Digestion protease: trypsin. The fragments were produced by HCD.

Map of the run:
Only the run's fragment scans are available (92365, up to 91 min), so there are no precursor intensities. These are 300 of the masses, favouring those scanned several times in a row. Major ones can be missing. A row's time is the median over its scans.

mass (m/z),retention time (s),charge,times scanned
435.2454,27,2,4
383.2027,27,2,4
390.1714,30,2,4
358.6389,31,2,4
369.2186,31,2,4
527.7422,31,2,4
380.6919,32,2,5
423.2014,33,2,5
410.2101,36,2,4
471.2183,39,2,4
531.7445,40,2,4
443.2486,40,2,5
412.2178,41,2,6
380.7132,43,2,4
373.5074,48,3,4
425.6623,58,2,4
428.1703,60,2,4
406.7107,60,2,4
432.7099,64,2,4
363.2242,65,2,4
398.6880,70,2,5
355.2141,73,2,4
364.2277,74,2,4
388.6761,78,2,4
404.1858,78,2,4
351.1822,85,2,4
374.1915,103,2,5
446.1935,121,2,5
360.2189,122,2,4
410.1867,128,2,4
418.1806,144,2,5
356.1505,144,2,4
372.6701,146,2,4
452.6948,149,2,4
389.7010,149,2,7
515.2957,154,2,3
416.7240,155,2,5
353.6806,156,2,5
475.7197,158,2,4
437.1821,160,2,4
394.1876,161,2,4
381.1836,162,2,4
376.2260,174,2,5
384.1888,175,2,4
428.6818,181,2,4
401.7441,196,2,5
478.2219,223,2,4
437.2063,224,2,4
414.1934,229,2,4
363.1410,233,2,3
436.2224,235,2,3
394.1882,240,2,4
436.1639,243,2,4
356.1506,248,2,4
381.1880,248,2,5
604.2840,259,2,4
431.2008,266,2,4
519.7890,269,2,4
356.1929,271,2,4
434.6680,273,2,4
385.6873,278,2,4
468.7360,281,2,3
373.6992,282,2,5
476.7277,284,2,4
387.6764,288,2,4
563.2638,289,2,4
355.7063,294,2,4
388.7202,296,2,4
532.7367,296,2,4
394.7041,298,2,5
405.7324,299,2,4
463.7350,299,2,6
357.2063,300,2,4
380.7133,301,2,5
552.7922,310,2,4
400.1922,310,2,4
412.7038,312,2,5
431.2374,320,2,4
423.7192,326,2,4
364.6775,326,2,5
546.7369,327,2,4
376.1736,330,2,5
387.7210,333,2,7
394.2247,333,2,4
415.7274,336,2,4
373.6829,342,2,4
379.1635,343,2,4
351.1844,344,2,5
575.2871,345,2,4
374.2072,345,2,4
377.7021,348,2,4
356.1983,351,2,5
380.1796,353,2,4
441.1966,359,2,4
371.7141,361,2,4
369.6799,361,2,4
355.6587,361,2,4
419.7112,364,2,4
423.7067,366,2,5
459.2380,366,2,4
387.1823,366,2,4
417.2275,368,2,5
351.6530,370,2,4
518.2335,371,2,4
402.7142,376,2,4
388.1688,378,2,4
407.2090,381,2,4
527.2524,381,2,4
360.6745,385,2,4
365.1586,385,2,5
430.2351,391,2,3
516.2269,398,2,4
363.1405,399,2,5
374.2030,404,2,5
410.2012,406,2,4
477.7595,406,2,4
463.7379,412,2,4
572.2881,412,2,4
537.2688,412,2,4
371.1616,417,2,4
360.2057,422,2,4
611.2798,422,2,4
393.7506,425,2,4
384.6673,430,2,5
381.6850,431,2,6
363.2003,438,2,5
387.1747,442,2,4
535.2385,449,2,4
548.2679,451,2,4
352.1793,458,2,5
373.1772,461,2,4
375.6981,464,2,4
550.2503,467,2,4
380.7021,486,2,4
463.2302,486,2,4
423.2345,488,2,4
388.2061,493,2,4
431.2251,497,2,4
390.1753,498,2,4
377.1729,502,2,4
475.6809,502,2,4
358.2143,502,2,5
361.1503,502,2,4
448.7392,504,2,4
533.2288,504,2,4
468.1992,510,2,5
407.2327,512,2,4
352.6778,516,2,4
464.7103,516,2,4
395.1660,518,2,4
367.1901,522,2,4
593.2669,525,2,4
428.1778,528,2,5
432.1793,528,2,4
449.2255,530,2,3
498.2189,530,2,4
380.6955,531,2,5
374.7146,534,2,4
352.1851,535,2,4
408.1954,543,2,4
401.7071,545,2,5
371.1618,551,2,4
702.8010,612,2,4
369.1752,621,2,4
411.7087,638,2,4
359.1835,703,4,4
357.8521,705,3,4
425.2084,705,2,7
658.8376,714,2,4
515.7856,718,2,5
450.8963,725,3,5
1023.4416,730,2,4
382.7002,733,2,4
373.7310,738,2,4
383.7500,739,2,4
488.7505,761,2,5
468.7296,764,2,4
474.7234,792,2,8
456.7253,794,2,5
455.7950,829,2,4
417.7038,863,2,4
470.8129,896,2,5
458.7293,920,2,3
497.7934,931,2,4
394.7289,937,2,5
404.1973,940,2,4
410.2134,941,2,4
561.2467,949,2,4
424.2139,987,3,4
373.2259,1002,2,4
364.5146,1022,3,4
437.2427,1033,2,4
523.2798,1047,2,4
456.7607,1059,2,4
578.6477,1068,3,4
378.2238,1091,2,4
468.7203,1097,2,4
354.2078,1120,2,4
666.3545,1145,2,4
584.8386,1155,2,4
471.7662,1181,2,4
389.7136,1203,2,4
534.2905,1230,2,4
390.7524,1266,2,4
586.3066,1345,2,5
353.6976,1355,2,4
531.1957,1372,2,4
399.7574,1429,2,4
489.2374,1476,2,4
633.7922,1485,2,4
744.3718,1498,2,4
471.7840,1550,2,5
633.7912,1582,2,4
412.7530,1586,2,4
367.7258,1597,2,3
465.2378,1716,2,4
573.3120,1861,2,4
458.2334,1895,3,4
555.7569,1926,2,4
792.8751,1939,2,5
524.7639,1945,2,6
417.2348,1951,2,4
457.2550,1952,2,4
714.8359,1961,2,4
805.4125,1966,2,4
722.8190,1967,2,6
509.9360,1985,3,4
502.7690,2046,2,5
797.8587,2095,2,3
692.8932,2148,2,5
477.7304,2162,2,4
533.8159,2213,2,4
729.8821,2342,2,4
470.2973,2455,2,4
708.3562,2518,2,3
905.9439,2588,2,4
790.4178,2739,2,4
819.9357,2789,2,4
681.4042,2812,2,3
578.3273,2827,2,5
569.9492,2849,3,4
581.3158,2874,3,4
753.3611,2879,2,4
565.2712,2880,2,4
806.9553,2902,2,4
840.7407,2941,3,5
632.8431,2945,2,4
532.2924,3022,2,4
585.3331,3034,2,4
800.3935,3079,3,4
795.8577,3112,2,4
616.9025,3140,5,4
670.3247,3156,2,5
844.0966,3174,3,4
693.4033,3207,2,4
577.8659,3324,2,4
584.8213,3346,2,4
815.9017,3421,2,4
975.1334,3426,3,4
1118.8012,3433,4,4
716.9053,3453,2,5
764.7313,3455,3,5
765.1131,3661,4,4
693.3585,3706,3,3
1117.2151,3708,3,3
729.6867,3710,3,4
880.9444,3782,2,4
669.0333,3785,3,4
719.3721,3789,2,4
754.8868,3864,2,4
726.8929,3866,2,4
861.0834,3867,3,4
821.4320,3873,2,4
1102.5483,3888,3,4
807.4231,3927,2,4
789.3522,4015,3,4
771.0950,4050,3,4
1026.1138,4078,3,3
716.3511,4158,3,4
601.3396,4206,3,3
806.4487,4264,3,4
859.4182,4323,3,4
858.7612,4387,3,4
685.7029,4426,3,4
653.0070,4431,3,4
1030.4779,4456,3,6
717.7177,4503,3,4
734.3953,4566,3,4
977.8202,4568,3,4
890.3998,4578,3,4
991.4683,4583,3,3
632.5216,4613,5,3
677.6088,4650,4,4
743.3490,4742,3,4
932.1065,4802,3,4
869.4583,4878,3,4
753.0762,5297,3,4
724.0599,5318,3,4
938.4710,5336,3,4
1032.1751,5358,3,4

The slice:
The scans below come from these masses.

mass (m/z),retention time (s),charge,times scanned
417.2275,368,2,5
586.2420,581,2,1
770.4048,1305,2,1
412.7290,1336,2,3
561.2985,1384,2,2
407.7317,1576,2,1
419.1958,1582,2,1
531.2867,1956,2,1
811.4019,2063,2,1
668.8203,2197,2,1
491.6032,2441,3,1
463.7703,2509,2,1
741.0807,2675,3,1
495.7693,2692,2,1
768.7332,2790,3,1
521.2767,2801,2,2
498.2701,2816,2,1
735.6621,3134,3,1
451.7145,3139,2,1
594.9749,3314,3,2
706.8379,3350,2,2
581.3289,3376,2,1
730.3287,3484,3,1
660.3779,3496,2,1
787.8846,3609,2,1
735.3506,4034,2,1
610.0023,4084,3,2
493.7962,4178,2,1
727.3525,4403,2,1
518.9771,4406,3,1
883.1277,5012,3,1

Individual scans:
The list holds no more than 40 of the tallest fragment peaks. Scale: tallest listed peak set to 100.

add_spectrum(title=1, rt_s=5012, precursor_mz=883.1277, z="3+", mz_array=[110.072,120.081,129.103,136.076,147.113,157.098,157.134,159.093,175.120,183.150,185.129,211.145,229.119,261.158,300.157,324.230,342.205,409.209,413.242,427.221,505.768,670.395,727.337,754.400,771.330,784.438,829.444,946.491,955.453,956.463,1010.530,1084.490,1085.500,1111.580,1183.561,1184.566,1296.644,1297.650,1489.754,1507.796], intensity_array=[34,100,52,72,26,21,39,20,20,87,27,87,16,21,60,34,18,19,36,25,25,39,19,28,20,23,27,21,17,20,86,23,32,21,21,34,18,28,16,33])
Peak labels: 147.113 [y1]; 261.158 [y3]; 670.395 [y7]; 784.438 [y8]; 1010.530 [y10]; 505.768 [y10++]; 1111.580 [y11]; 1489.754 [y15]; 185.129 [b2]; 300.157 [b3]; 413.242 [b4]; 946.491 [b9]; 129.103 [y1-H2O]; 1297.650 [y13-H2O]; 157.134 [a2]; 229.119 [int(ID)]; 342.205 [int(IDL)]; 120.081 [immonium F]; 136.076 [immonium Y]
Proposed peptide: AIDLLYDAALVSSGFTPENPAQLGGK
Est. probability: 90%
Other contenders: none in contention

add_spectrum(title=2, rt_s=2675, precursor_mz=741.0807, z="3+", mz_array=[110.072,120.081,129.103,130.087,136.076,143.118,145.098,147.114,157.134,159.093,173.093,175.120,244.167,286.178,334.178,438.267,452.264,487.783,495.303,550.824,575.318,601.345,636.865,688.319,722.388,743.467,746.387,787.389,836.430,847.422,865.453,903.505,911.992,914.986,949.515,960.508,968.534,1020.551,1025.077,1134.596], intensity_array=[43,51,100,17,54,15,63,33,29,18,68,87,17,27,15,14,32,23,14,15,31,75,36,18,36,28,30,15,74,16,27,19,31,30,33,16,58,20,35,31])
Peak labels: 175.120 [y1]; 575.318 [y5]; 722.388 [y6]; 836.430 [y7]; 949.515 [y8]; 1020.551 [y9]; 1134.596 [y10]; 911.992 [y16++]; 968.534 [y17++]; 1025.077 [y18++]; 173.093 [b2]; 286.178 [b3]; 452.264 [b8++]; 487.783 [b9++]; 601.345 [b11++]; 636.865 [b12++]; 145.098 [a2]; 334.178 [int(FSV)]; 110.072 [immonium H]; 120.081 [immonium F]
Proposed peptide: TAILNRPHALNALNFSVVDR
Est. probability: 99%
Other contenders: none in contention

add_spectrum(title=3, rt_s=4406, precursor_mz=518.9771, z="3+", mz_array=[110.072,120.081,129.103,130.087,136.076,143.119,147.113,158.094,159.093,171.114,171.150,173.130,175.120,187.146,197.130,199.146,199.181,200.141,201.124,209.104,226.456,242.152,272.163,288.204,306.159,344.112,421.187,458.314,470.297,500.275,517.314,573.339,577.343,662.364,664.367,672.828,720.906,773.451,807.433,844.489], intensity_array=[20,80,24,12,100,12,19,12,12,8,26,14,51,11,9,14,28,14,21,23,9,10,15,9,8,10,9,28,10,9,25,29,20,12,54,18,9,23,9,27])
Peak labels: 175.120 [y1]; 288.204 [y2]; 458.314 [y4]; 573.339 [y5]; 773.451 [y7]; 844.489 [y8]; 199.146 [b2]; 470.297 [b5]; 158.094 [y1-NH3]; 171.150 [a2]; 272.163 [int(TGL)]
Proposed peptide: VVTGLLQASLDGLLR
Est. probability: 95%
Other contenders: none in contention

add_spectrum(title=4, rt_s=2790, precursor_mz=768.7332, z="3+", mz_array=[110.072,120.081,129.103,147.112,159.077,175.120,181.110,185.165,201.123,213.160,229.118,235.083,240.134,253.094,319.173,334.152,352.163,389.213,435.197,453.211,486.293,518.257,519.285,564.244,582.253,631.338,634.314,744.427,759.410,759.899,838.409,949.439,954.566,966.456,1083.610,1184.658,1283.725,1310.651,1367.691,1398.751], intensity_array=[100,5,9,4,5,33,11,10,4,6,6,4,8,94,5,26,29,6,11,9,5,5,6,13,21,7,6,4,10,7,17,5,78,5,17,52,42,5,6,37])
Peak labels: 175.120 [y1]; 1310.651 [y12]; 1367.691 [y13]; 213.160 [b2]; 185.165 [a2]; 110.072 [immonium H]
Proposed peptide: VLGEPVDNLGPVDTSTTSPIHR
Est. probability: 60%
Other contenders: none in contention

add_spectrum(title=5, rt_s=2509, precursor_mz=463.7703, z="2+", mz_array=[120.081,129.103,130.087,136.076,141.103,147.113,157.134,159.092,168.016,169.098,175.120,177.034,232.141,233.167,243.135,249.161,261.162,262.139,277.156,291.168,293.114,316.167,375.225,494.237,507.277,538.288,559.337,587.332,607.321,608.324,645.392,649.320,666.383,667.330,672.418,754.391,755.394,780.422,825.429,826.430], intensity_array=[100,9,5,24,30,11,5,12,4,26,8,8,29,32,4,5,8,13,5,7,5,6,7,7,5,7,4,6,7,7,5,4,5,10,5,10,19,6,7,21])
Peak labels: 147.113 [y1]; 262.139 [y2]; 375.225 [y3]; 666.383 [y5]; 261.162 [b2]; 780.422 [b6]; 129.103 [y1-H2O]; 130.087 [y1-NH3]; 233.167 [a2]; 120.081 [immonium F]; 136.076 [immonium Y]
Proposed peptide: LFYKIDK
Est. probability: 55%
Other contenders: none in contention

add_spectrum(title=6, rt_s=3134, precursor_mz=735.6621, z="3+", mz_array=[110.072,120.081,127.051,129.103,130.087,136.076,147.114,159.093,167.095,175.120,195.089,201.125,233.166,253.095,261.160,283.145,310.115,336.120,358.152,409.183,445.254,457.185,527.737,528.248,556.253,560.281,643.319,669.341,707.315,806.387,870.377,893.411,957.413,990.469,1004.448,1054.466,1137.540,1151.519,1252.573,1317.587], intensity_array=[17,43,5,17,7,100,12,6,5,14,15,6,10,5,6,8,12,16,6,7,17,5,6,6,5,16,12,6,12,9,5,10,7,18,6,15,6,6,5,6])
Peak labels: 175.120 [y1]; 445.254 [y4]; 560.281 [y5]; 707.315 [y6]; 870.377 [y7]; 957.413 [y8]; 1054.466 [y9]; 527.737 [y9++]; 336.120 [b3]; 1004.448 [b9]; 1151.519 [b10]; 643.319 [y6-CH4SO]; 806.387 [y7-CH4SO]; 893.411 [y8-CH4SO]; 990.469 [y9-CH4SO]; 1137.540 [y10-CH4SO]; 1317.587 [b12-H2O]; 195.089 [int(GH)]; 233.166 [int(FL-CO)]; 253.095 [int(HD)]; 261.160 [int(FL)]; 310.115 [int(GHD)]; 409.183 [int(VGHD)]; 457.185 [int(GHDF)]; 110.072 [immonium H]; 120.081 [immonium F]; 136.076 [immonium Y]
Proposed peptide: GDYFLVGHDFPSYM(+15.99)DAQAR
Est. probability: 99%
Other contenders: none in contention

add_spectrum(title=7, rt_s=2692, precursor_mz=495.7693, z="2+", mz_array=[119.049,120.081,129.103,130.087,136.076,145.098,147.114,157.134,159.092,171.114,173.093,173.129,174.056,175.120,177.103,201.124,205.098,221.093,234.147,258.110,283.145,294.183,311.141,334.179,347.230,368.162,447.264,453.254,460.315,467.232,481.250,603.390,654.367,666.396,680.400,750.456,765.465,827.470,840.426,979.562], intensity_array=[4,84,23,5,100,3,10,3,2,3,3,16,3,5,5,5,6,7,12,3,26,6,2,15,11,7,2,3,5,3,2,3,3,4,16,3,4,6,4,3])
Peak labels: 147.114 [y1]; 234.147 [y2]; 347.230 [y3]; 460.315 [y4]; 680.400 [y6]; 827.470 [y7]; 311.141 [b2]; 368.162 [b3]; 129.103 [y1-H2O]; 130.087 [y1-NH3]; 283.145 [a2]; 173.129 [int(LS-CO)]; 177.103 [int(FG-CO)]; 201.124 [int(LS)]; 205.098 [int(FG)]; 221.093 [int(GY)]; 334.179 [int(GYL)]; 447.264 [int(GYLL)]; 481.250 [int(FGYL)]; 120.081 [immonium F]; 136.076 [immonium Y]
Proposed peptide: YFGYLLSK
Est. probability: 99%
Other contenders: none in contention

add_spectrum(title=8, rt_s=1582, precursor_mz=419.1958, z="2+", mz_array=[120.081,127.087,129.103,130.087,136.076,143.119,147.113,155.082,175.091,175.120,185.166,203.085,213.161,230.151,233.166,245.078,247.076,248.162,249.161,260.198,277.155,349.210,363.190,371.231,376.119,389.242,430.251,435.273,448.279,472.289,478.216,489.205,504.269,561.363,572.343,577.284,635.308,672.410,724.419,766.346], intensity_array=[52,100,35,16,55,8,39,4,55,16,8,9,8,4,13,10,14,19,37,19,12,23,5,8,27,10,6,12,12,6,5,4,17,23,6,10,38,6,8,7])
Peak labels: 147.113 [y1]; 260.198 [y2]; 389.242 [y3]; 504.269 [y4]; 635.308 [y5]; 766.346 [y6]; 203.085 [b2]; 129.103 [y1-H2O]; 130.087 [y1-NH3]; 371.231 [y3-H2O]; 175.091 [a2]; 376.119 [int(MDE)]; 489.205 [int(MDEL)]
Proposed peptide: AMMDELK
Est. probability: 99%
Other contenders: none in contention

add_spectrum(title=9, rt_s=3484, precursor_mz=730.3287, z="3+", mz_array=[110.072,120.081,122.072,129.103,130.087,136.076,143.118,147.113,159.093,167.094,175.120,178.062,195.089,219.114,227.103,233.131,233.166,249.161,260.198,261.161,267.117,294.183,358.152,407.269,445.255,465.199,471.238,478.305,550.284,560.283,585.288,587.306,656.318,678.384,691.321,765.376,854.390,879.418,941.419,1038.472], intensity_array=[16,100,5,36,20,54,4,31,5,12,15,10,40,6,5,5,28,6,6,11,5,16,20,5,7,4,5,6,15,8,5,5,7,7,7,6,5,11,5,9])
Relative to scan 6, this peptide measures about 16.00 Da lighter. Shared peaks include scan 6's y1, y4 and y5. Moved by the same mass: scan 6's y6 to 691.321, y7 to 854.390, y8 to 941.419, y9 to 1038.472.
Peak labels: 175.120 [y1]; 445.255 [y4]; 560.283 [y5]; 691.321 [y6]; 854.390 [y7]; 941.419 [y8]; 1038.472 [y9]; 110.072 [immonium H]; 120.081 [immonium F]; 136.076 [immonium Y]
Proposed peptide: GDYFLVGHDFPSYMDAQAR
Est. probability: 90%
Other contenders: none in contention

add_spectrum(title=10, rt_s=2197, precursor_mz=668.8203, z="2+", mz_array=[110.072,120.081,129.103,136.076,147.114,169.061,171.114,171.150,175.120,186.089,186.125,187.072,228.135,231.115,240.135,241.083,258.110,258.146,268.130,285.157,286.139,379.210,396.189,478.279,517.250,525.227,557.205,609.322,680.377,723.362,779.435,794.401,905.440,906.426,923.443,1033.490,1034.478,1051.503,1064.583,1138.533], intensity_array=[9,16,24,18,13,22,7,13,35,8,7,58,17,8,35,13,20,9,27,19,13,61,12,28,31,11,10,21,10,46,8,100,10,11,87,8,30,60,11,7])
Peak labels: 175.120 [y1]; 379.210 [y3]; 478.279 [y4]; 609.322 [y5]; 723.362 [y6]; 794.401 [y7]; 923.443 [y8]; 1051.503 [y9]; 187.072 [b2]; 286.139 [b3]; 905.440 [y8-H2O]; 1033.490 [y9-H2O]; 1034.478 [y9-NH3]; 517.250 [y9-H2O++]; 169.061 [b2-H2O]; 268.130 [b3-H2O]; 396.189 [b4-H2O]; 525.227 [b5-H2O]; 258.146 [a3]; 186.089 [int(AN)]; 228.135 [int(VQ)]; 231.115 [int(MV)]; 258.110 [int(QE)]; 285.157 [int(GVQ)]; 120.081 [immonium F]
Proposed peptide: EGVQEANMVGFR
Est. probability: 99%
Other contenders: none in contention

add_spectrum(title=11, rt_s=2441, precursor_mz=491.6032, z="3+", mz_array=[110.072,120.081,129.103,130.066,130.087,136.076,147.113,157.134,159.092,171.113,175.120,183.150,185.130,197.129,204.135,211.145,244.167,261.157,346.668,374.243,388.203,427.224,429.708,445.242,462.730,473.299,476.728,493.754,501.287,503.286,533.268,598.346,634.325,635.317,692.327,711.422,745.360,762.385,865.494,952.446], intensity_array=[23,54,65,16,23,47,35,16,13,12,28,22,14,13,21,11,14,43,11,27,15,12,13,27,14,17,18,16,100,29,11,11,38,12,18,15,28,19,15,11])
Peak labels: 147.113 [y1]; 204.135 [y2]; 261.157 [y3]; 374.243 [y4]; 503.286 [y5]; 634.325 [y6]; 762.385 [y7]; 388.203 [b4]; 501.287 [b5]; 598.346 [b6]; 711.422 [b7]; 129.103 [y1-H2O]; 130.087 [y1-NH3]; 745.360 [y7-NH3]; 171.113 [int(LG)]; 183.150 [int(IP-CO)]; 211.145 [int(IP)]
Proposed peptide: KAGMIPLQMELGGK
Est. probability: 99%
Other contenders: none in contention

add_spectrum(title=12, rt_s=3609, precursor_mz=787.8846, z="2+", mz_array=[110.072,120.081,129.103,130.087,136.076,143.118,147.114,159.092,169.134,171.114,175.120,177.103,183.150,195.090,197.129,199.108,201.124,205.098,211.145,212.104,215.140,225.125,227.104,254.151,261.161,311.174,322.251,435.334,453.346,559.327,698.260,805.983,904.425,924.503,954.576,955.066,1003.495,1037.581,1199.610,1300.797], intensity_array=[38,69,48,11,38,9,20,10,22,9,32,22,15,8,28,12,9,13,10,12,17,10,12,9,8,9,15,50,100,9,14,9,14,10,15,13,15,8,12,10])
Peak labels: 147.114 [y1]; 904.425 [y7]; 1003.495 [y8]; 1199.610 [y10]; 205.098 [b2]; 129.103 [y1-H2O]; 130.087 [y1-NH3]; 177.103 [a2]; 311.174 [int(NPV)]; 120.081 [immonium F]; 136.076 [immonium Y]
Proposed peptide: GFGNPVVFDNAYFK
Est. probability: 90%
Other contenders: none in contention

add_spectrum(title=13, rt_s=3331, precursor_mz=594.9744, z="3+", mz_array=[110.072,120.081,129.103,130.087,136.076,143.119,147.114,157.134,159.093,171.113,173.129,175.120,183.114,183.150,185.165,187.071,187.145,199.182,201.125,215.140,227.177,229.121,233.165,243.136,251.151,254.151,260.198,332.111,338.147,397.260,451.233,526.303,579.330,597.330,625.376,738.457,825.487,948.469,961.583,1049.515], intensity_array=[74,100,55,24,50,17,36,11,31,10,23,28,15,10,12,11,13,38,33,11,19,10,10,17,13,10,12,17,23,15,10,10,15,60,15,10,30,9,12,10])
Peak labels: 147.114 [y1]; 260.198 [y2]; 397.260 [y3]; 526.303 [y4]; 625.376 [y5]; 738.457 [y6]; 825.487 [y7]; 187.071 [b2]; 129.103 [y1-H2O]; 130.087 [y1-NH3]; 332.111 [int(TDD)]; 110.072 [immonium H]
Proposed peptide: EGLEVTDDVSIVEHLK
Est. probability: 99%
Other contenders: none in contention

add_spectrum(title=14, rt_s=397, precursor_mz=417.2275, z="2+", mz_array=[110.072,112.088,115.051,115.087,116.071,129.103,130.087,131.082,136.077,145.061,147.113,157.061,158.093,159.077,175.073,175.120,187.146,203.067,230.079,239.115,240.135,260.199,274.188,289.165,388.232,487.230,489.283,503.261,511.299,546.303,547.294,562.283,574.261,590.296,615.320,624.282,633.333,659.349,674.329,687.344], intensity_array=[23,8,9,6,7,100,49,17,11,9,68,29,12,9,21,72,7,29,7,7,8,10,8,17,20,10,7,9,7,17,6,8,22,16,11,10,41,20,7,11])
Peak labels: nothing assigned
Proposed peptide: no reliable match

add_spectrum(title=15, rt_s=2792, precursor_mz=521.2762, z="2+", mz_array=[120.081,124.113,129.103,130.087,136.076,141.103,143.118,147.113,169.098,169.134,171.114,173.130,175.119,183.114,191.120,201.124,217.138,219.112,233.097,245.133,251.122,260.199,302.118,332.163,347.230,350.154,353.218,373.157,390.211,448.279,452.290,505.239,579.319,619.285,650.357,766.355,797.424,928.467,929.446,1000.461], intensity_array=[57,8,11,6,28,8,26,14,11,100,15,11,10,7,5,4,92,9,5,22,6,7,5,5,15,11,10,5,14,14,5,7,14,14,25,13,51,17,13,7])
Peak labels: 147.113 [y1]; 260.199 [y2]; 347.230 [y3]; 448.279 [y4]; 579.319 [y5]; 650.357 [y6]; 797.424 [y7]; 928.467 [y8]; 245.133 [b2]; 129.103 [y1-H2O]; 130.087 [y1-NH3]; 390.211 [y7-H2O++]; 217.138 [a2]; 173.130 [int(SI-CO)]; 183.114 [int(SI-H2O)]; 191.120 [int(FA-CO)]; 201.124 [int(SI)]; 219.112 [int(FA)]; 233.097 [int(MT)]; 350.154 [int(MFA)]; 120.081 [immonium F]
Proposed peptide: IMFAMTSIK
Est. probability: 99%
Other contenders: none in contention

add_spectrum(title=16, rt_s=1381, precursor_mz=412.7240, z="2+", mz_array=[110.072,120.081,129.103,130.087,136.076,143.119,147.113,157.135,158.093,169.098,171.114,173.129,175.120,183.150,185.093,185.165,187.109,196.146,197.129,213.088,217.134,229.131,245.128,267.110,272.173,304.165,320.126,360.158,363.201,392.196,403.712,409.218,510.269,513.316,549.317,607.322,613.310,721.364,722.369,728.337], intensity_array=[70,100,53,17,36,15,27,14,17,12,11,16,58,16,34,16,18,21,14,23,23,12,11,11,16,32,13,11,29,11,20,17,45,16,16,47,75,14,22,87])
Peak labels: nothing assigned
Proposed peptide: not identified

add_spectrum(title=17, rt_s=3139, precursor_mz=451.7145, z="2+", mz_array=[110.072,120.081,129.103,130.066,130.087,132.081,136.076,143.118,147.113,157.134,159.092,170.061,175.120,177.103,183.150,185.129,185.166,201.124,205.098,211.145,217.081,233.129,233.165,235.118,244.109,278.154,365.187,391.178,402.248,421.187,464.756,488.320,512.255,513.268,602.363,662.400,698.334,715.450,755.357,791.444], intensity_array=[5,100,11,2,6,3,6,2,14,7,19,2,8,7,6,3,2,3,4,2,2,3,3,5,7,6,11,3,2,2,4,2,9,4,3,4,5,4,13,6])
Peak labels: 147.113 [y1]; 278.154 [y2]; 365.187 [y3]; 512.255 [y4]; 698.334 [y5]; 755.357 [y6]; 205.098 [b2]; 391.178 [b3]; 129.103 [y1-H2O]; 130.087 [y1-NH3]; 177.103 [a2]; 244.109 [int(GW)]; 421.187 [int(WFS)]; 120.081 [immonium F]; 159.092 [immonium W]
Proposed peptide: FGWFSMK
Est. probability: 99%
Other contenders: none in contention

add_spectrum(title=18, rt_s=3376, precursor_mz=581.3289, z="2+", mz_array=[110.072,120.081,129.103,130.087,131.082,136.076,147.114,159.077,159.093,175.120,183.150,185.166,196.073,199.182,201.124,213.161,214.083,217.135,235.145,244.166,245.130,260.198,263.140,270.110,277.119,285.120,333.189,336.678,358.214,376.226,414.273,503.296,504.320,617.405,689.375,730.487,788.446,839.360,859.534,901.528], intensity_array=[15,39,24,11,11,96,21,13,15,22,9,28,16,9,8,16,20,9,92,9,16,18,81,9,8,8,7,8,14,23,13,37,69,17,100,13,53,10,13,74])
Peak labels: 147.114 [y1]; 260.198 [y2]; 504.320 [y4]; 617.405 [y5]; 730.487 [y6]; 859.534 [y7]; 129.103 [y1-H2O]; 130.087 [y1-NH3]; 214.083 [b3-H2O]; 285.120 [b4-H2O]; 358.214 [int(IPF)]; 120.081 [immonium F]
Proposed peptide: GSSAEIIPFLK
Est. probability: 99%
Other contenders: none in contention

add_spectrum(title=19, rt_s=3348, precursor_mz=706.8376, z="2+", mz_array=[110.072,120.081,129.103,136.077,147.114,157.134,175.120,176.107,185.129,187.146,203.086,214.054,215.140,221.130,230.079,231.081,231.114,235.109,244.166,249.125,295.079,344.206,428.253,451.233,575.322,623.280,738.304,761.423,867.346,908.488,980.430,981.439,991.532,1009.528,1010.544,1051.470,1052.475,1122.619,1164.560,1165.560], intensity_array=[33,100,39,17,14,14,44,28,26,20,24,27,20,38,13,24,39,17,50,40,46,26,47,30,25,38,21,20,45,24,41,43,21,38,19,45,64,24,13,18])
Peak labels: 175.120 [y1]; 451.233 [y3]; 623.280 [y5]; 738.304 [y6]; 867.346 [y7]; 980.430 [y8]; 1051.470 [y9]; 1164.560 [y10]; 249.125 [b2]; 231.114 [b2-H2O]; 221.130 [a2]; 120.081 [immonium F]; 981.439 [y8 13C]; 1165.560 [y10 13C]
Proposed peptide: FTIALEDGDFER
Est. probability: 99%
Other contenders: none in contention

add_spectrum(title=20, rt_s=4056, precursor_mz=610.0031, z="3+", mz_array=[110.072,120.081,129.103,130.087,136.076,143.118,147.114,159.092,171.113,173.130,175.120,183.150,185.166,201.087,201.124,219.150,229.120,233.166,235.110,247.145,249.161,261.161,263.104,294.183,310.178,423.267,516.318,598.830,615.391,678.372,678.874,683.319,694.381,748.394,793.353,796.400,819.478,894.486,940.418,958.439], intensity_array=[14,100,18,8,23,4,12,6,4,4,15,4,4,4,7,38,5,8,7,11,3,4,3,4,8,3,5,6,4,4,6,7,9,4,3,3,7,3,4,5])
Peak labels: nothing assigned
Proposed peptide: not identified

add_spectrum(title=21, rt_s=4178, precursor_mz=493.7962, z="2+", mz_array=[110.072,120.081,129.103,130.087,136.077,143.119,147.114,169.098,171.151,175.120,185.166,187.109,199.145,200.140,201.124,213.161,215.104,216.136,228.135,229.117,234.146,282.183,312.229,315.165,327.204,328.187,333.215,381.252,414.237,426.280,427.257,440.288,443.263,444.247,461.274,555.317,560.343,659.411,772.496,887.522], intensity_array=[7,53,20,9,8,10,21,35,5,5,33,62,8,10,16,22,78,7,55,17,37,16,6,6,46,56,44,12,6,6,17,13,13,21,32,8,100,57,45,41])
Peak labels: 147.114 [y1]; 234.146 [y2]; 333.215 [y3]; 461.274 [y4]; 560.343 [y5]; 659.411 [y6]; 772.496 [y7]; 887.522 [y8]; 215.104 [b2]; 328.187 [b3]; 427.257 [b4]; 129.103 [y1-H2O]; 130.087 [y1-NH3]; 216.136 [y2-H2O]; 443.263 [y4-H2O]; 444.247 [y4-NH3]; 187.109 [a2]; 171.151 [int(VV-CO)]; 185.166 [int(LV-CO)]; 199.145 [int(VV)]; 200.140 [int(VQ-CO)]; 201.124 [int(DL-CO)]; 213.161 [int(LV)]; 228.135 [int(VQ)]; 229.117 [int(DL)]; 312.229 [int(LVV)]; 327.204 [int(VVQ)]; 414.237 [int(VQVS)]; 440.288 [int(LVVQ)]
Proposed peptide: VDLVVQVSK
Est. probability: 99%
Other contenders: none in contention

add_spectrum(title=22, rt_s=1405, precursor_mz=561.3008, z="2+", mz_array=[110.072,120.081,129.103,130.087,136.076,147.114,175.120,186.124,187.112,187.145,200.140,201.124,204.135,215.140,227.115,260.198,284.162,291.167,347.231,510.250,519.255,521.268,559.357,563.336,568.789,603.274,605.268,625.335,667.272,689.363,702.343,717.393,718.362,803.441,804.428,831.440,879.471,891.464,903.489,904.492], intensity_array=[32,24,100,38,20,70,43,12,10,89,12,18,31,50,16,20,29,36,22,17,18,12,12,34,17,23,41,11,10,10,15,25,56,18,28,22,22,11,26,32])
Peak labels: 147.114 [y1]; 204.135 [y2]; 291.167 [y3]; 903.489 [y8]; 605.268 [b5]; 718.362 [b6]; 831.440 [b7]; 129.103 [y1-H2O]; 130.087 [y1-NH3]; 186.124 [y2-H2O]; 803.441 [a7]; 120.081 [immonium F]
Proposed peptide: AFRDDIISGK
Est. probability: 99%
Other contenders: none in contention

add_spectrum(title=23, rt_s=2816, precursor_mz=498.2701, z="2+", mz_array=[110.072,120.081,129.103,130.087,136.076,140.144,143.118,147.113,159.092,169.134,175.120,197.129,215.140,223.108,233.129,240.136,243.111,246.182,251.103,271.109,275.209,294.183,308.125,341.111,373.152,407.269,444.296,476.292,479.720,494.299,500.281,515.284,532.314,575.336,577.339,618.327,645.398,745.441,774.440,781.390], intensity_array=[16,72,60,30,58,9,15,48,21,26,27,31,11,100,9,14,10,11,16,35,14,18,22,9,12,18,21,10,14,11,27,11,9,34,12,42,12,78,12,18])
Peak labels: 175.120 [y1]; 444.296 [y4]; 575.336 [y5]; 745.441 [y7]; 251.103 [b2]; 308.125 [b3]; 223.108 [a2]; 136.076 [immonium Y]
Proposed peptide: SYGLMGLVR
Est. probability: 98%
Other contenders: none in contention

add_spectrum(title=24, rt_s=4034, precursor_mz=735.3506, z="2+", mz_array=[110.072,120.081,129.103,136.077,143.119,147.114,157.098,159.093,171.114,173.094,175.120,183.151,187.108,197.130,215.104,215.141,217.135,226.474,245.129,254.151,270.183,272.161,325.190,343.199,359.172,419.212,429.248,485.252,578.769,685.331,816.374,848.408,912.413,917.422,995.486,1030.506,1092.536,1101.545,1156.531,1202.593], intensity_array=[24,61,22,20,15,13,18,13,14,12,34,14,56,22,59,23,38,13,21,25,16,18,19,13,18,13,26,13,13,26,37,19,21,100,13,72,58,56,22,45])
Peak labels: 175.120 [y1]; 419.212 [y3]; 912.413 [y7]; 1156.531 [y9]; 578.769 [y9++]; 215.104 [b2]; 995.486 [y8-CH4SO]; 1092.536 [y9-CH4SO]; 187.108 [a2]; 359.172 [int(PFN)]; 120.081 [immonium F]
Proposed peptide: DVVPFNFMTPM(+15.99)R
Est. probability: 75%
Other contenders: DVVPFNFM(+15.99)TPMR (10%)
The site of the modification is ambiguous.

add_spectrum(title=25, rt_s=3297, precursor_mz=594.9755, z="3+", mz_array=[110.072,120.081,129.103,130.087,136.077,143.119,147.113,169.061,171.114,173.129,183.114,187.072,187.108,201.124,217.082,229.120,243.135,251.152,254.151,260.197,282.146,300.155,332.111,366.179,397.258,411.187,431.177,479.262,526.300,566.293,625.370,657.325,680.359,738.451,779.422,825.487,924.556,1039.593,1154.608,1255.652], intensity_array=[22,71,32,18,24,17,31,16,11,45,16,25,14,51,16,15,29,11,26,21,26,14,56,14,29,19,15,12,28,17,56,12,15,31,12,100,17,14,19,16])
The same precursor as scan 13. The peaks in common include that scan's b2, y1, y2, y3, y4, y5, y6 and y7.
Peak labels: 147.113 [y1]; 260.197 [y2]; 397.258 [y3]; 526.300 [y4]; 625.370 [y5]; 738.451 [y6]; 825.487 [y7]; 924.556 [y8]; 1039.593 [y9]; 1154.608 [y10]; 1255.652 [y11]; 187.072 [b2]; 300.155 [b3]; 129.103 [y1-H2O]; 130.087 [y1-NH3]; 169.061 [b2-H2O]; 282.146 [b3-H2O]; 411.187 [b4-H2O]; 143.119 [int(GL-CO)]; 171.114 [int(GL)]; 173.129 [int(VT-CO)]; 183.114 [int(VT-H2O)]; 187.108 [int(VS)]; 201.124 [int(VT)]; 217.082 [int(TD)]; 229.120 [int(EV)]; 243.135 [int(LE)]; 251.152 [int(HL)]; 332.111 [int(TDD)]; 366.179 [int(VEH)]; 431.177 [int(VTDD)]; 479.262 [int(IVEH)]; 110.072 [immonium H]
Proposed peptide: EGLEVTDDVSIVEHLK
Est. probability: 99%
Other contenders: none in contention

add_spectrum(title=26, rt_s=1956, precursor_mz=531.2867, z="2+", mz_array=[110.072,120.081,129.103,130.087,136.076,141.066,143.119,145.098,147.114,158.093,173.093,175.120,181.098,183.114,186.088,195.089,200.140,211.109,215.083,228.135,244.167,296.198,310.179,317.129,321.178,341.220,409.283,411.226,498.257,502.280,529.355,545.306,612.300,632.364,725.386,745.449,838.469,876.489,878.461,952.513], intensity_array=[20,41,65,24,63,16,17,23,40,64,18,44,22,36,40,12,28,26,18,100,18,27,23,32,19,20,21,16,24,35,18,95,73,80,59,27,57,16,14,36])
Peak labels: 147.114 [y1]; 321.178 [y3]; 632.364 [y6]; 745.449 [y7]; 876.489 [y8]; 186.088 [b2]; 317.129 [b3]; 129.103 [y1-H2O]; 130.087 [y1-NH3]; 158.093 [a2]
Proposed peptide: NAMLPTISSK
Est. probability: 99%
Other contenders: none in contention

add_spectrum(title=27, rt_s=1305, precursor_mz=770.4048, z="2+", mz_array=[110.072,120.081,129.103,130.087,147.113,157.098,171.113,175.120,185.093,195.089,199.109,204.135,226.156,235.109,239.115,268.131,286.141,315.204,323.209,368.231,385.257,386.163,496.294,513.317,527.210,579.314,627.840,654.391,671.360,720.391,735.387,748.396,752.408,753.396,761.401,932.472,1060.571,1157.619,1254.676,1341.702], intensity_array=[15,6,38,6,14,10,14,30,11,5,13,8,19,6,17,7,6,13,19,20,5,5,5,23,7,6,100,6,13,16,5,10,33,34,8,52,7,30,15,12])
Peak labels: 175.120 [y1]; 720.391 [y6]; 932.472 [y8]; 1060.571 [y9]; 1157.619 [y10]; 579.314 [y10++]; 1254.676 [y11]; 627.840 [y11++]; 1341.702 [y12]; 671.360 [y12++]; 199.109 [b2]; 286.141 [b3]; 268.131 [b3-H2O]; 171.113 [a2]; 761.401 [prec-H2O++]; 157.098 [int(PS-CO)]; 185.093 [int(PS)]; 226.156 [int(PK)]; 323.209 [int(PPK)]
Proposed peptide: TPSPPKPDTTITER
Est. probability: 60%
Other contenders: TSPPPKPDTTITER (10%)
The order of two neighbouring residues is in doubt.

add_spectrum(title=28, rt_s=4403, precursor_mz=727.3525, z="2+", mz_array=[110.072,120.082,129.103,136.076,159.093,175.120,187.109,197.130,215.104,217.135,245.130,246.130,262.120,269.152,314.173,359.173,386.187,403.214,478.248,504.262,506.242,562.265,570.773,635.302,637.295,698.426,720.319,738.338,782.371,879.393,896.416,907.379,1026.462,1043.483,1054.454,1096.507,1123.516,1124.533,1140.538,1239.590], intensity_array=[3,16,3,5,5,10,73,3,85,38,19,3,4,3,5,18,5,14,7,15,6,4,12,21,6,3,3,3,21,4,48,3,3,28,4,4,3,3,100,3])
Peak labels: 175.120 [y1]; 403.214 [y3]; 504.262 [y4]; 635.302 [y5]; 782.371 [y6]; 896.416 [y7]; 1043.483 [y8]; 1140.538 [y9]; 570.773 [y9++]; 215.104 [b2]; 314.173 [b3]; 386.187 [y3-NH3]; 879.393 [y7-NH3]; 1026.462 [y8-NH3]; 1123.516 [y9-NH3]; 562.265 [y9-NH3++]; 187.109 [a2]; 197.130 [int(VP)]; 217.135 [int(PF-CO)]; 245.130 [int(PF)]; 262.120 [int(FN)]; 359.173 [int(PFN)]; 506.242 [int(PFNF)]; 120.082 [immonium F]
Proposed peptide: DVVPFNFMTPMR
Est. probability: 99%
Other contenders: none in contention

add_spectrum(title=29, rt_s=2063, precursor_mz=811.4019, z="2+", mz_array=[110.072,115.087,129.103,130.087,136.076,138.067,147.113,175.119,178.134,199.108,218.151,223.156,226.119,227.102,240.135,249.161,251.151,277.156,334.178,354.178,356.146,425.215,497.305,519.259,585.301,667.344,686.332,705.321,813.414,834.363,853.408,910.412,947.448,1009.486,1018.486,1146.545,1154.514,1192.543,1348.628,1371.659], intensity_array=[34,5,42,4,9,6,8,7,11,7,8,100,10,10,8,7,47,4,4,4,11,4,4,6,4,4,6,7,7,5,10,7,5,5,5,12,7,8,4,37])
Peak labels: 147.113 [y1]; 218.151 [y2]; 519.259 [y4]; 705.321 [y6]; 834.363 [y7]; 947.448 [y8]; 1018.486 [y9]; 1146.545 [y11]; 1371.659 [y13]; 686.332 [y13++]; 251.151 [b2]; 129.103 [y1-H2O]; 130.087 [y1-NH3]; 223.156 [a2]; 226.119 [int(PQ)]; 354.178 [int(PQGA)]; 425.215 [int(PQGAA)]; 110.072 [immonium H]
Proposed peptide: HIPQGAALEADWDAK
Est. probability: 99%
Other contenders: none in contention

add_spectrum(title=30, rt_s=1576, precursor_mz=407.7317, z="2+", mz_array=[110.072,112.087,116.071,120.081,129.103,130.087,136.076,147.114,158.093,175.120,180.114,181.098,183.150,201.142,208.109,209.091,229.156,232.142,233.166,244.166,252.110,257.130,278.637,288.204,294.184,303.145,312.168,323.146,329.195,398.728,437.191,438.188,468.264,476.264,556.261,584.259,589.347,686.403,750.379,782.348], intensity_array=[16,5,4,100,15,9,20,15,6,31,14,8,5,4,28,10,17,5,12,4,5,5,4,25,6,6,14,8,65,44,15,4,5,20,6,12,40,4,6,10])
Peak labels: 175.120 [y1]; 232.142 [y2]; 329.195 [y3]; 476.264 [y4]; 589.347 [y5]; 686.403 [y6]; 158.093 [y1-NH3]; 312.168 [y3-NH3]; 208.109 [b2-H2O]; 209.091 [b2-NH3]; 468.264 [b4-H2O]; 398.728 [prec-H2O++]; 112.087 [immonium R-NH3]; 120.081 [immonium F]
Proposed peptide: QPLFPGR
Est. probability: 99%
Other contenders: none in contention

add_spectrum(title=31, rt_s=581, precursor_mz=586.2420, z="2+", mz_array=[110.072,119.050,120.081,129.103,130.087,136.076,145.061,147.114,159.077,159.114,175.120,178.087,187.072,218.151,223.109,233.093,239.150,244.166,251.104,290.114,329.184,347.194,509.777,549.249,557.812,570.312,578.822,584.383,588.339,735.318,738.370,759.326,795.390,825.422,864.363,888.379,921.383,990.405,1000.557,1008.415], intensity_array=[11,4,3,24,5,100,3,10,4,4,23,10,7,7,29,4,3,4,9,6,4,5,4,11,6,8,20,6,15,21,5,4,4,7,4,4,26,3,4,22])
Peak labels: nothing assigned
Proposed peptide: unknown

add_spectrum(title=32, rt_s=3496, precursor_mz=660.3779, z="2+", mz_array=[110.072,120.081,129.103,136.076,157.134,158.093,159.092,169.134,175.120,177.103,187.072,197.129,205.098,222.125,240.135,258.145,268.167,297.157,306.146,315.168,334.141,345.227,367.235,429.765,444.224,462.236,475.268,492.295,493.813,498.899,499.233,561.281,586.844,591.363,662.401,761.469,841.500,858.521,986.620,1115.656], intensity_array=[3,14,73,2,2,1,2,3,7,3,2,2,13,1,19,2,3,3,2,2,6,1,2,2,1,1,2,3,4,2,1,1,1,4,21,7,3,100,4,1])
Peak labels: 175.120 [y1]; 345.227 [y3]; 492.295 [y4]; 591.363 [y5]; 662.401 [y6]; 761.469 [y7]; 858.521 [y8]; 429.765 [y8++]; 986.620 [y9]; 493.813 [y9++]; 1115.656 [y10]; 586.844 [y11++]; 205.098 [b2]; 334.141 [b3]; 462.236 [b4]; 158.093 [y1-NH3]; 475.268 [y4-NH3]; 841.500 [y8-NH3]; 444.224 [b4-H2O]; 177.103 [a2]; 306.146 [a3]; 169.134 [int(PV-CO)]; 187.072 [int(GE)]; 197.129 [int(PV)]; 240.135 [int(EK-H2O)]; 258.145 [int(EK)]; 268.167 [int(PVA)]; 297.157 [int(GEK-H2O)]; 315.168 [int(GEK)]; 367.235 [int(PVAV)]; 120.081 [immonium F]
Proposed peptide: FGEKPVAVFGIR
Est. probability: 99%
Other contenders: none in contention

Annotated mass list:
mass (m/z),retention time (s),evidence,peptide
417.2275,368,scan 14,unlabelled
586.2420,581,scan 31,unlabelled
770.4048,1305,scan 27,TPSPPKPDTTITER (uncertain)
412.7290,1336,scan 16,unlabelled
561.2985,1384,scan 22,AFRDDIISGK
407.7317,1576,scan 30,QPLFPGR
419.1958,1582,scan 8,AMMDELK
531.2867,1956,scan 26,NAMLPTISSK
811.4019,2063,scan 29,HIPQGAALEADWDAK
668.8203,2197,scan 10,EGVQEANMVGFR
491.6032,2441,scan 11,KAGMIPLQMELGGK
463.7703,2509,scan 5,LFYKIDK (uncertain)
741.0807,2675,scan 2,TAILNRPHALNALNFSVVDR
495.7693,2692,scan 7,YFGYLLSK
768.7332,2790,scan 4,VLGEPVDNLGPVDTSTTSPIHR (uncertain)
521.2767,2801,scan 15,IMFAMTSIK
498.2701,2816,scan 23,SYGLMGLVR
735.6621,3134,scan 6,GDYFLVGHDFPSYM(+15.99)DAQAR
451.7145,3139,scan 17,FGWFSMK
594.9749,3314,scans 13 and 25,EGLEVTDDVSIVEHLK
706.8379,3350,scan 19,FTIALEDGDFER
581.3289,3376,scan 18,GSSAEIIPFLK
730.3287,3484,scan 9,GDYFLVGHDFPSYMDAQAR
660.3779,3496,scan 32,FGEKPVAVFGIR
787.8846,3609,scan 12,GFGNPVVFDNAYFK
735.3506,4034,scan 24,DVVPFNFMTPM(+15.99)R (site uncertain)
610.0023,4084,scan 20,unlabelled
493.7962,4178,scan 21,VDLVVQVSK
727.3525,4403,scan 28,DVVPFNFMTPMR
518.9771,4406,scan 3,VVTGLLQASLDGLLR
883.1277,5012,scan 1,AIDLLYDAALVSSGFTPENPAQLGGK